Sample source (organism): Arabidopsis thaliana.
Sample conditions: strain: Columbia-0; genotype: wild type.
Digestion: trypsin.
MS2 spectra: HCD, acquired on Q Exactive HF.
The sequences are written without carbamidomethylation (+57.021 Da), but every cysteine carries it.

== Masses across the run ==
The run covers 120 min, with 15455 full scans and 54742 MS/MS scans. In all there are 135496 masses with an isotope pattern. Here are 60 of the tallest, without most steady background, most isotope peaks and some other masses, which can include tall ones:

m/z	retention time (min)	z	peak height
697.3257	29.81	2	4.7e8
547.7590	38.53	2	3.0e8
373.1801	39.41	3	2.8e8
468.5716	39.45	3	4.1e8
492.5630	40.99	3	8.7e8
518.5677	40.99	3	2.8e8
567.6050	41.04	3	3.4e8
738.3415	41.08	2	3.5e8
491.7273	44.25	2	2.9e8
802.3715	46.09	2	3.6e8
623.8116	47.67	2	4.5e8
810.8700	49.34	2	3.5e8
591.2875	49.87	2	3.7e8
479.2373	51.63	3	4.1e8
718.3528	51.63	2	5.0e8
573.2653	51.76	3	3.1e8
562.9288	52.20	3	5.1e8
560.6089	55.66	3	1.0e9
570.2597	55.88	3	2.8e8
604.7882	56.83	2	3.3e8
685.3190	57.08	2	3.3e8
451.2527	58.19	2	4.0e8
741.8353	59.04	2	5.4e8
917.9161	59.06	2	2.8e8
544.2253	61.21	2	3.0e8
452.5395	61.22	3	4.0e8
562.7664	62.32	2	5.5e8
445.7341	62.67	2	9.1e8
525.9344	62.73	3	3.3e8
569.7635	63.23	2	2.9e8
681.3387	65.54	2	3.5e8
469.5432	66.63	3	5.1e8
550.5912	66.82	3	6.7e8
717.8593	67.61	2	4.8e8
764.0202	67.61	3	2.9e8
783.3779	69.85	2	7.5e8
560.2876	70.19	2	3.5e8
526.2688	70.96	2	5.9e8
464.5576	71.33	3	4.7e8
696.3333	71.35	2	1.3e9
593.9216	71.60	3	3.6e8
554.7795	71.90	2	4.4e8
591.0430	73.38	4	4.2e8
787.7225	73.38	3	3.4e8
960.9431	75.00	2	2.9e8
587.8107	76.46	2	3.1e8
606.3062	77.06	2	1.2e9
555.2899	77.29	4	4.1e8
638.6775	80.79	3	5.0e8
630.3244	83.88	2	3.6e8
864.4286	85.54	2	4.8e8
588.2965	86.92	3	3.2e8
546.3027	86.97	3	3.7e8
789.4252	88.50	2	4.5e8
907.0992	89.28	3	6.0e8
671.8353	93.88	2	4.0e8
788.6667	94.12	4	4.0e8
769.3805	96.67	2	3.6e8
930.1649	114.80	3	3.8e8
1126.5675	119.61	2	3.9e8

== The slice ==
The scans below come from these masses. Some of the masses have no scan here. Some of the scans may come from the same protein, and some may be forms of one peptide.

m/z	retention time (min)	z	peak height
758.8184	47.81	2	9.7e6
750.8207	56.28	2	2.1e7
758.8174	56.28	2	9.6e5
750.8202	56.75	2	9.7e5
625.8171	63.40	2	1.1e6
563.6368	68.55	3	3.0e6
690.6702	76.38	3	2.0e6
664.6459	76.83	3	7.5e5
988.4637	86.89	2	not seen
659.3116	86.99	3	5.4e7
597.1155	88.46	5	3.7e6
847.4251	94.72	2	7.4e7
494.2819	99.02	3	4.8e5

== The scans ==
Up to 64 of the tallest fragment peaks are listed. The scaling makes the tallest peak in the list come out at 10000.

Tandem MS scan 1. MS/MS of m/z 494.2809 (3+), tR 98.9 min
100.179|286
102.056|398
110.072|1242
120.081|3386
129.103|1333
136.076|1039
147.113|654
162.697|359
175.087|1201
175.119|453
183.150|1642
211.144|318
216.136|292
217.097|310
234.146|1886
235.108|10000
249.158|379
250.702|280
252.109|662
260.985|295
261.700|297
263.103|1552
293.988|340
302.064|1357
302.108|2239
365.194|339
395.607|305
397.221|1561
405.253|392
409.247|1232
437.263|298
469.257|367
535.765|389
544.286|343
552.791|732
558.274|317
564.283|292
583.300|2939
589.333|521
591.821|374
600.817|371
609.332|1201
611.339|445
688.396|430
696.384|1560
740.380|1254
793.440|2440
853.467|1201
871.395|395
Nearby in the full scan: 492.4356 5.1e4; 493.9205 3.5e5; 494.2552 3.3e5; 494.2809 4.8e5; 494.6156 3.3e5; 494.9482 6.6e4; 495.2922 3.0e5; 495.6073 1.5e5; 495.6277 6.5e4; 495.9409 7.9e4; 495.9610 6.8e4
Fragment assignments:
mz,ion
175.119,y1
469.257,y3
583.300,y4
696.384,y5
793.440,y6
397.221,y6(2+)
405.253,b3
589.333,b5
688.396,b6
120.081,immonium F
136.076,immonium Y
Peptide candidates:
1) YKLPSVPLNFFR | almost certain
Source protein: FT-interacting protein 3 (FTIP3, Q9M2R0) (or a close relative)

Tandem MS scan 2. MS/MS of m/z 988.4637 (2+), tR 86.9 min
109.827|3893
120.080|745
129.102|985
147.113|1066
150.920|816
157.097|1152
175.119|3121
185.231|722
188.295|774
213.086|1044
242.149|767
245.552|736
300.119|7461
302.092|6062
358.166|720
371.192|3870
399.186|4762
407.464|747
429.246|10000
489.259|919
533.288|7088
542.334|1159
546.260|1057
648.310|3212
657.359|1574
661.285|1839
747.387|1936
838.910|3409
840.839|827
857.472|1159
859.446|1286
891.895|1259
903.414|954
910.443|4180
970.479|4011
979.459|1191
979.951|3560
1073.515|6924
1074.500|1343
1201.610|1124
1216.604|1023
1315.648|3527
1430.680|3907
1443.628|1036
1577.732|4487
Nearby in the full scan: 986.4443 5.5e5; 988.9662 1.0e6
Fragment assignments:
mz,ion
175.119,y1
533.288,y4
648.310,y5
747.387,y6
910.443,y7
1073.515,y8
1201.610,y9
1315.648,y10
1430.680,y11
1577.732,y12
838.910,y13(2+)
300.119,b3
399.186,b4
546.260,b5
661.285,b6
903.414,b8
1443.628,b12
157.097,a2
371.192,a4
979.459,prec-H2O(2+)
979.951,prec-NH3(2+)
213.086,int PD
120.080,immonium F
Peptide candidates:
1) SPDVFDNKYYVDLMNR | almost certain
Source protein: Peroxidase 12 (PER12, Q96520)

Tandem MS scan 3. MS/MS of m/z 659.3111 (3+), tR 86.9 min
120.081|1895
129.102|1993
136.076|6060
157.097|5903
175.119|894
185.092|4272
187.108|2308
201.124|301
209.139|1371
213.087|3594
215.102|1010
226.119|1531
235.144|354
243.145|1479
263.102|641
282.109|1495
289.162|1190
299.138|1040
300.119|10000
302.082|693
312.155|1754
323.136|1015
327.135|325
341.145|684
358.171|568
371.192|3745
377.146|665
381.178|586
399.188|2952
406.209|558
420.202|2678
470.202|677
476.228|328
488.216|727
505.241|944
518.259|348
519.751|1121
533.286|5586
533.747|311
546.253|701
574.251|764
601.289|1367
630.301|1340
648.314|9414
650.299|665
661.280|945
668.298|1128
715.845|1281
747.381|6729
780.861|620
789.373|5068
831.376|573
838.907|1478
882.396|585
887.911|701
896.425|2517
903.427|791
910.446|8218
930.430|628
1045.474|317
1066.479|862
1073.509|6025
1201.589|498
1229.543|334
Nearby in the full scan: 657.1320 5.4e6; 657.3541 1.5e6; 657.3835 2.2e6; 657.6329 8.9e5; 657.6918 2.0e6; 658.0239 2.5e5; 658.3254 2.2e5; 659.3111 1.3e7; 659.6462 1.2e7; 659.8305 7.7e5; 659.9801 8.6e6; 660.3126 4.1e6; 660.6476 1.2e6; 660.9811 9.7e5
Same neutral mass as scan 2, at another charge and at about the same time. Recurring here: scan 2's b8, y1, y4, y5, y6, y7, y8 and y13(2+).
Fragment assignments:
mz,ion
175.119,y1
289.162,y2
420.202,y3
533.286,y4
648.314,y5
747.381,y6
910.446,y7
1073.509,y8
715.845,y11(2+)
789.373,y12(2+)
838.907,y13(2+)
896.425,y14(2+)
185.092,b2
300.119,b3
399.188,b4
546.253,b5
661.280,b6
903.427,b8
1066.479,b9
533.747,b9(2+)
1229.543,b10
630.301,y5-H2O
780.861,y12-NH3(2+)
887.911,y14-NH3(2+)
282.109,b3-H2O
381.178,b4-H2O
157.097,a2
371.192,a4
518.259,a5
187.108,int DV-CO
213.087,int PD
215.102,int DV
243.145,int NK
263.102,int FD
299.138,int YY-CO
312.155,int PDV
327.135,int YY
358.171,int DNK
377.146,int FDN
406.209,int NKY
505.241,int FDNK
574.251,int PDVFD
120.081,immonium F
136.076,immonium Y
Peptide candidates:
1) SPDVFDNKYYVDLMNR | almost certain
Source protein: Peroxidase 12 (PER12, Q96520)

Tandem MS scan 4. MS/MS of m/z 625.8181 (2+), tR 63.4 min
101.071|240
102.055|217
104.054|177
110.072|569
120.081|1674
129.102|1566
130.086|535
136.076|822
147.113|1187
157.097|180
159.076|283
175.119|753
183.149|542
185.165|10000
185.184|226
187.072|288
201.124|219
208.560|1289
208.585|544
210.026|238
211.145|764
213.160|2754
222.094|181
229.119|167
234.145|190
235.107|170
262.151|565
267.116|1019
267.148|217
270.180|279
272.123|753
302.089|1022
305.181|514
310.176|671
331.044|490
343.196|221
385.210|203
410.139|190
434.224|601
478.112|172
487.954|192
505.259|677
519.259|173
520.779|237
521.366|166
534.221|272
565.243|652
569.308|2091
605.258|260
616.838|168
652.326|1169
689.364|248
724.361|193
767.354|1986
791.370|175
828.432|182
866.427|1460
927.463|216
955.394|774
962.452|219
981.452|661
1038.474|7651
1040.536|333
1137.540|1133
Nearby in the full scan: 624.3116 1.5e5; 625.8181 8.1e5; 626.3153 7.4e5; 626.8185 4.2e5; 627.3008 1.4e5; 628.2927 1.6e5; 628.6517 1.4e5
Fragment assignments:
mz,ion
147.113,y1
234.145,y2
305.181,y3
434.224,y4
505.259,y5
652.326,y6
767.354,y7
866.427,y8
981.452,y9
1038.474,y10
1137.540,y11
213.160,b2
270.180,b3
385.210,b4
129.102,y1-H2O
130.086,y1-NH3
185.165,a2
157.097,int VG
159.076,int AS
272.123,int VGD
102.055,immonium E
120.081,immonium F
Peptide candidates:
1) LVGDVDFAEASK | almost certain
Source protein: Bifunctional protein FolD 2 (FOLD2, Q9LHH7)

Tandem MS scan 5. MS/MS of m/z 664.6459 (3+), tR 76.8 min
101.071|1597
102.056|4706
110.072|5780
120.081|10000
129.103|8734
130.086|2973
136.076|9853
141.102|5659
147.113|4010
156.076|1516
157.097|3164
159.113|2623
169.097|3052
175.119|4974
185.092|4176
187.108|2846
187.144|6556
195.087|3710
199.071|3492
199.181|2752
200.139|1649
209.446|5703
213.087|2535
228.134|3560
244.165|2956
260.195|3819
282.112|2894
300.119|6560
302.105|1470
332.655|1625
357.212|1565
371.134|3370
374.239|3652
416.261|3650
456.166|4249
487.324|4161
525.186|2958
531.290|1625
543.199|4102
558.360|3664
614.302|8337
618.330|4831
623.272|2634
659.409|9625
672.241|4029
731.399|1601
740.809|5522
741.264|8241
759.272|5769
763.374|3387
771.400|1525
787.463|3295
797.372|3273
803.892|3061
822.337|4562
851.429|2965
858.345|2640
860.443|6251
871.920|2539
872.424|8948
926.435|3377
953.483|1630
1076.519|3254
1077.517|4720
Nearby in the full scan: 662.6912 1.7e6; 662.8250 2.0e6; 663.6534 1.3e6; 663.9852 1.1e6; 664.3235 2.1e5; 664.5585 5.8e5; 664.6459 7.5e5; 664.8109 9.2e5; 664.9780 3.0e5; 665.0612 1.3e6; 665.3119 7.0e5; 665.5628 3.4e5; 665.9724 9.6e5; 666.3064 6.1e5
Against scan 2, the neutral mass is about 16.00 Da heavier. Recurring here: that scan's b3 and y1. Shifted by that mass: that scan's y6 to 763.374, y7 to 926.435.
Fragment assignments:
mz,ion
175.119,y1
332.655,y5(2+)
763.374,y6
926.435,y7
797.372,y12(2+)
185.092,b2
300.119,b3
282.112,b3-H2O
157.097,a2
120.081,immonium F
136.076,immonium Y
Peptide candidates:
1) SPDVFDNKYYVDLM(ox)NR | highly likely
Source protein: Peroxidase 12 (PER12, Q96520)

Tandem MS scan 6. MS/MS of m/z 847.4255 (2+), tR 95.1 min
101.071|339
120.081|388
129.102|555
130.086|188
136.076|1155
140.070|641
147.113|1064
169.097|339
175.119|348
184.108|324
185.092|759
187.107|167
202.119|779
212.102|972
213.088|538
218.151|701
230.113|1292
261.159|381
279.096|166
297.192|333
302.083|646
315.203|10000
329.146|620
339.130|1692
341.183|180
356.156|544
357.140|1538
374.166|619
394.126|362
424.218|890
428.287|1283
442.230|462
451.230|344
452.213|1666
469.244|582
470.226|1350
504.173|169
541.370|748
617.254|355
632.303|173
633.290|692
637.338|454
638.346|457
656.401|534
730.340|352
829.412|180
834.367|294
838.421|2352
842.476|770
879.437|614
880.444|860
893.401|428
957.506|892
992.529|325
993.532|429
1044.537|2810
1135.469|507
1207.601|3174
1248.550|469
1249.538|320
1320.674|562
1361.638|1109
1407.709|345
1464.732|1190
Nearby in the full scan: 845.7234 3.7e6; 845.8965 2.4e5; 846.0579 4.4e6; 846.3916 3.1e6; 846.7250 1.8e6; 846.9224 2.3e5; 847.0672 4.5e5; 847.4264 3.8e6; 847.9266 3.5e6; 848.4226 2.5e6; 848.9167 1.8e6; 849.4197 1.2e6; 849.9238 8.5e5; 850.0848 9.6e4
Fragment assignments:
mz,ion
147.113,y1
218.151,y2
315.203,y3
428.287,y4
541.370,y5
656.401,y6
842.476,y7
957.506,y8
1044.537,y9
1207.601,y10
1320.674,y11
1407.709,y12
1464.732,y13
230.113,b2
374.166,b4
129.102,y1-H2O
130.086,y1-NH3
297.192,y3-H2O
212.102,b2-H2O
213.088,b2-NH3
356.156,b4-H2O
357.140,b4-NH3
469.244,b5-H2O
470.226,b5-NH3
632.303,b6-H2O
633.290,b6-NH3
834.367,b8-H2O
1135.469,b10-H2O
1248.550,b11-H2O
1249.538,b11-NH3
1361.638,b12-H2O
101.071,a1
202.119,a2
838.421,prec-H2O(2+)
169.097,int PA
504.173,int SDWD
136.076,immonium Y
Peptide candidates:
1) QTGSLYSDWDLLPAK | almost certain
Source protein: Calreticulin-1 (CRT1, O04151)

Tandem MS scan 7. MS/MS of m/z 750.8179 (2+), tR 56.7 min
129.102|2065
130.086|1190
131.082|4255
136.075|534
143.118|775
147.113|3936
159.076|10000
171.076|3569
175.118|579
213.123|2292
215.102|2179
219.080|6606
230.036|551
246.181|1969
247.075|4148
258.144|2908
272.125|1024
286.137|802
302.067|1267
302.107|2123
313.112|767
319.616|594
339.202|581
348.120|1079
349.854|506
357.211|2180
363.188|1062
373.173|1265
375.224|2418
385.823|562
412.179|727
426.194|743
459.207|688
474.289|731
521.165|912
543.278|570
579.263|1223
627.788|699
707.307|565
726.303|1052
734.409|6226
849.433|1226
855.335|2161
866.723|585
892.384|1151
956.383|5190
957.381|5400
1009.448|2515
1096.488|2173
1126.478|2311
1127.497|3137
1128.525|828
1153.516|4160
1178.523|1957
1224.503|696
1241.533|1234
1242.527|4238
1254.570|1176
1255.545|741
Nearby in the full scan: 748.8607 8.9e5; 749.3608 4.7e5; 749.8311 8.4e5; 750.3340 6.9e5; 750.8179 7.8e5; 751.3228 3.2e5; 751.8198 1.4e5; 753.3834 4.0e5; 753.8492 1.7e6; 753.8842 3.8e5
Fragment assignments:
mz,ion
147.113,y1
246.181,y2
375.224,y3
474.289,y4
734.409,y6
849.433,y7
1009.448,y8
1096.488,y9
1153.516,y10
1254.570,y11
627.788,y11(2+)
247.075,b2
348.120,b3
129.102,y1-H2O
130.086,y1-NH3
357.211,y3-H2O
219.080,a2
136.075,immonium Y
Peptide candidates:
1) DMTGSCDPYVEVK | almost certain
Source protein: FT-interacting protein 3 (FTIP3, Q9M2R0)
Probably mixed in: SAVDGLTEM(ox)SESEK, 2+, precursor 749.83. Ions: b2 159.076, b3 258.144, y3 363.188, b4 373.173, b6 543.278, y5 579.263, y7 855.335, y8 956.383

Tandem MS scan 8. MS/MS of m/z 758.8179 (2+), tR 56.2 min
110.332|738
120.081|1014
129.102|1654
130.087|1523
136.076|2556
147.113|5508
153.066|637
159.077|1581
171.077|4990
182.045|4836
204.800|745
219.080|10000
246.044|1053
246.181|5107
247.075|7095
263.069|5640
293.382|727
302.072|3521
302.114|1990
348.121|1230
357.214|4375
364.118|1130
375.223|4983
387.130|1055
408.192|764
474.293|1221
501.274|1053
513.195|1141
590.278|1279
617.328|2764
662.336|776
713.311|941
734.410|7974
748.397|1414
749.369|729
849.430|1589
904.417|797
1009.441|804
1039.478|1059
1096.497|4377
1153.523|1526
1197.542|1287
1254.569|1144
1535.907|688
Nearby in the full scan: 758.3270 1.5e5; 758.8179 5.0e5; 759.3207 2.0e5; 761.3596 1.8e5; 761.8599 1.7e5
Compared with scan 7, this peptide measures about 16.00 Da heavier. The peaks in common include scan 7's y2, y3, y4, y6, y7, y9, y10 and y11. Shifted by that mass: scan 7's b2 to 263.069, b3 to 364.118.
Fragment assignments:
mz,ion
147.113,y1
246.181,y2
375.223,y3
474.293,y4
734.410,y6
849.430,y7
1096.497,y9
1153.523,y10
1254.569,y11
263.069,b2
364.118,b3
129.102,y1-H2O
130.087,y1-NH3
357.214,y3-H2O
159.077,int TG
136.076,immonium Y
Peptide candidates:
1) DM(ox)TGSCDPYVEVK | almost certain
Source protein: FT-interacting protein 3 (FTIP3, Q9M2R0)

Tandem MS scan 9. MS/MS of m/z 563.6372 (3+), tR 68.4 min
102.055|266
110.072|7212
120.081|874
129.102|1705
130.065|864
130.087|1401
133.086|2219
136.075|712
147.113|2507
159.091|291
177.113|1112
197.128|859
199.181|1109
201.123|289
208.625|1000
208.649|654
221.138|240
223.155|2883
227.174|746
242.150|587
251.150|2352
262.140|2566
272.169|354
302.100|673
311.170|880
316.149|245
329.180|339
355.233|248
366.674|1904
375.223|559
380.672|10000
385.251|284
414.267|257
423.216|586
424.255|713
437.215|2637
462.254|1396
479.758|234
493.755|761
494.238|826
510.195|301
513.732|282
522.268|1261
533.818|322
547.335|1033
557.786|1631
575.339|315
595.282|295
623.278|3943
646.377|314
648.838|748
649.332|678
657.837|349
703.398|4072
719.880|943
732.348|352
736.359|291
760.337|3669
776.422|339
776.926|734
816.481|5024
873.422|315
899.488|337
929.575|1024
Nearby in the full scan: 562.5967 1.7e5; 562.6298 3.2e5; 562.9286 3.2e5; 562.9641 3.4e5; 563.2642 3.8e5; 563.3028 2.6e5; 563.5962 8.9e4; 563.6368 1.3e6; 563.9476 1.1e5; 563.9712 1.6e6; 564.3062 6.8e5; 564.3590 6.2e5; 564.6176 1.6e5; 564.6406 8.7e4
Fragment assignments:
mz,ion
147.113,y1
262.140,y2
375.223,y3
462.254,y4
575.339,y5
646.377,y6
703.398,y7
816.481,y8
929.575,y9
533.818,y10(2+)
719.880,y13(2+)
776.422,y14(2+)
251.150,b2
494.238,b4
623.278,b5
760.337,b6
380.672,b6(2+)
873.422,b7
437.215,b7(2+)
493.755,b8(2+)
522.268,b9(2+)
557.786,b10(2+)
657.837,b12(2+)
129.102,y1-H2O
130.087,y1-NH3
648.838,b12-H2O(2+)
649.332,b12-NH3(2+)
223.155,a2
595.282,a5
199.181,int IL-CO
201.123,int IS
227.174,int IL
242.150,int LGA
316.149,int SID
329.180,int GAIS
355.233,int ILGA
510.195,int NEEH
102.055,immonium E
110.072,immonium H
Peptide candidates:
1) HINEEHILGAISIDK | almost certain
Source protein: Bifunctional protein FolD 2 (FOLD2, Q9LHH7)

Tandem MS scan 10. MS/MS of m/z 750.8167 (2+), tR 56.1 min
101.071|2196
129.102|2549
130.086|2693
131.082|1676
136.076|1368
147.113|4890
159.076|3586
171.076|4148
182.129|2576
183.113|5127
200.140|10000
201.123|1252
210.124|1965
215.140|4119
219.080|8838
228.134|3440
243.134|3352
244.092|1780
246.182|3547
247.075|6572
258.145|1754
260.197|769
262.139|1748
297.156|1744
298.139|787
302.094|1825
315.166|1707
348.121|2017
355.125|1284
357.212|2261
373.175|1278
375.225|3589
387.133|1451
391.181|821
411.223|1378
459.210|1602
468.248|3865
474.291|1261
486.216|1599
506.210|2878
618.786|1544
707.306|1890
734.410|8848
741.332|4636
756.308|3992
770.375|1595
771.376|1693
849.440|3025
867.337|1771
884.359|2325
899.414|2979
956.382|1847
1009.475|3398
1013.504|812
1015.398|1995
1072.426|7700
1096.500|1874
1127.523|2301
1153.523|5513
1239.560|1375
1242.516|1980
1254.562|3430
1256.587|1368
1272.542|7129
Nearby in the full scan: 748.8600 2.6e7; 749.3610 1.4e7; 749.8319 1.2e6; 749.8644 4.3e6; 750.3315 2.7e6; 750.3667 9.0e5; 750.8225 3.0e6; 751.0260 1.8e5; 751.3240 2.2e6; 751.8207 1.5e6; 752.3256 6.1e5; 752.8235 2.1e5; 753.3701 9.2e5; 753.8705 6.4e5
Same precursor as scan 7. Shared peaks include scan 7's y2, y3, y4, y6, y7, y9, y10 and y11.
Fragment assignments:
mz,ion
147.113,y1
246.182,y2
375.225,y3
474.291,y4
734.410,y6
849.440,y7
1009.475,y8
1096.500,y9
1153.523,y10
1254.562,y11
247.075,b2
348.121,b3
129.102,y1-H2O
130.086,y1-NH3
357.212,y3-H2O
618.786,y11-H2O(2+)
387.133,b4-H2O
219.080,a2
136.076,immonium Y
Peptide candidates:
1) DMTGSCDPYVEVK | highly likely
Source protein: FT-interacting protein 3 (FTIP3, Q9M2R0)

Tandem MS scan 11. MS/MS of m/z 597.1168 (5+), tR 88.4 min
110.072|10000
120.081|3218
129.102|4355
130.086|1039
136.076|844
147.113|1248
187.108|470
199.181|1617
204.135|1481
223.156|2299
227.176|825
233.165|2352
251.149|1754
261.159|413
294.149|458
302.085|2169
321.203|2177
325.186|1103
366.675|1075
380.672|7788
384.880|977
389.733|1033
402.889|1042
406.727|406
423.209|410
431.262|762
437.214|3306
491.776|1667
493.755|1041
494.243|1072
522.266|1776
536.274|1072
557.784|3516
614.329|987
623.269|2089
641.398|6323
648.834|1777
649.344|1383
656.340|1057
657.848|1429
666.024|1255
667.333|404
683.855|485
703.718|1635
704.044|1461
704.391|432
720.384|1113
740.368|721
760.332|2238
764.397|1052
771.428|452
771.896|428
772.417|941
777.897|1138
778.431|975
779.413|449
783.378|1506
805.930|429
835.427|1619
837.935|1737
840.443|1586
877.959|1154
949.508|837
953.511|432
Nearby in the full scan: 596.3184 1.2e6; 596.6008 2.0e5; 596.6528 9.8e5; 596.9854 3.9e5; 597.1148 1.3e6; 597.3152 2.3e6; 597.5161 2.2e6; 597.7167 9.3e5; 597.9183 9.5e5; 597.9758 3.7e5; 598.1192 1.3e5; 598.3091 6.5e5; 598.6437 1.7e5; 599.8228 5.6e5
Against scan 9, this peptide measures about 1292.66 Da heavier. Recurring here: scan 9's b6, b6(2+), b7(2+), b8(2+), b9(2+), b10(2+), b12(2+) and y1.
Fragment assignments:
mz,ion
147.113,y1
204.135,y2
431.262,y4
641.398,y6
321.203,y6(2+)
389.733,y7(2+)
491.776,y9(2+)
656.340,y12(2+)
720.384,y13(2+)
777.897,y14(2+)
877.959,y16(2+)
666.024,y19(3+)
703.718,y20(3+)
251.149,b2
494.243,b4
623.269,b5
760.332,b6
380.672,b6(2+)
437.214,b7(2+)
493.755,b8(2+)
522.266,b9(2+)
557.784,b10(2+)
614.329,b11(2+)
657.848,b12(2+)
771.896,b14(2+)
667.333,b18(3+)
129.102,y1-H2O
130.086,y1-NH3
187.108,y2-NH3
648.834,b12-H2O(2+)
223.156,a2
199.181,int IL-CO
227.176,int IL
325.186,int PLN
110.072,immonium H
120.081,immonium F
Peptide candidates:
1) HINEEHILGAISIDKDVDGFHPLNIGK | almost certain
Source protein: Bifunctional protein FolD 2 (FOLD2, Q9LHH7)

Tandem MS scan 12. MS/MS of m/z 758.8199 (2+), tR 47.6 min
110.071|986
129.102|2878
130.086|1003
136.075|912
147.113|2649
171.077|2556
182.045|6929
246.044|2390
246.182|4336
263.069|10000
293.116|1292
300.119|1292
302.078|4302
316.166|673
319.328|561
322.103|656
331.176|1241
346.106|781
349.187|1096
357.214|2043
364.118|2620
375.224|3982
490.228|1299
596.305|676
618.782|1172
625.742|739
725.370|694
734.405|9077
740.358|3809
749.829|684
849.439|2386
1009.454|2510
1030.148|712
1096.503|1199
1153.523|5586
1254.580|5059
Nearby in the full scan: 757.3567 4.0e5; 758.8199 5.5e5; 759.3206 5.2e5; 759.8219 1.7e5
The same precursor as scan 8, but 9 min earlier. Shared peaks include scan 8's y1, y2, y3, y6, y7, y9, y10 and y11.
Fragment assignments:
mz,ion
147.113,y1
246.182,y2
375.224,y3
734.405,y6
849.439,y7
1009.454,y8
1096.503,y9
1153.523,y10
1254.580,y11
263.069,b2
364.118,b3
129.102,y1-H2O
130.086,y1-NH3
357.214,y3-H2O
618.782,y11-H2O(2+)
300.119,b3-CH4SO
346.106,b3-H2O
136.075,immonium Y
Peptide candidates:
1) DM(ox)TGSCDPYVEVK | almost certain
Source protein: FT-interacting protein 3 (FTIP3, Q9M2R0)

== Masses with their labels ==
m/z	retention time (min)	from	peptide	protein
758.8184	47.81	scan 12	DM(ox)TGSCDPYVEVK	FTIP3
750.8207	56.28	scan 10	DMTGSCDPYVEVK	FTIP3
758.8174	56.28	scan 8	DM(ox)TGSCDPYVEVK	FTIP3
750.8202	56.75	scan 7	DMTGSCDPYVEVK	FTIP3
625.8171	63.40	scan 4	LVGDVDFAEASK	FOLD2
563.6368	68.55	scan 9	HINEEHILGAISIDK	FOLD2
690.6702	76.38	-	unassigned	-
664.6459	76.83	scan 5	SPDVFDNKYYVDLM(ox)NR	PER12
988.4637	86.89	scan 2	SPDVFDNKYYVDLMNR	PER12
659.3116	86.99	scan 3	SPDVFDNKYYVDLMNR	PER12
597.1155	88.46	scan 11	HINEEHILGAISIDKDVDGFHPLNIGK	FOLD2
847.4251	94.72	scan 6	QTGSLYSDWDLLPAK	CRT1
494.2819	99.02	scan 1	YKLPSVPLNFFR	FTIP3 (or a close relative)

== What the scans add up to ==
- Scans 1, 7, 8, 10 and 12: 2 peptides of FT-interacting protein 3 (FTIP3, Q9M2R0). These scans cover residues 55-67 and 752-763 of its 773 residues. 1 of the peptides could also come from a close relative.
- Scans 4, 9 and 11: 3 peptides of Bifunctional protein FolD 2 (FOLD2, Q9LHH7). These scans cover residues 110-136 and 254-265 of its 299 residues.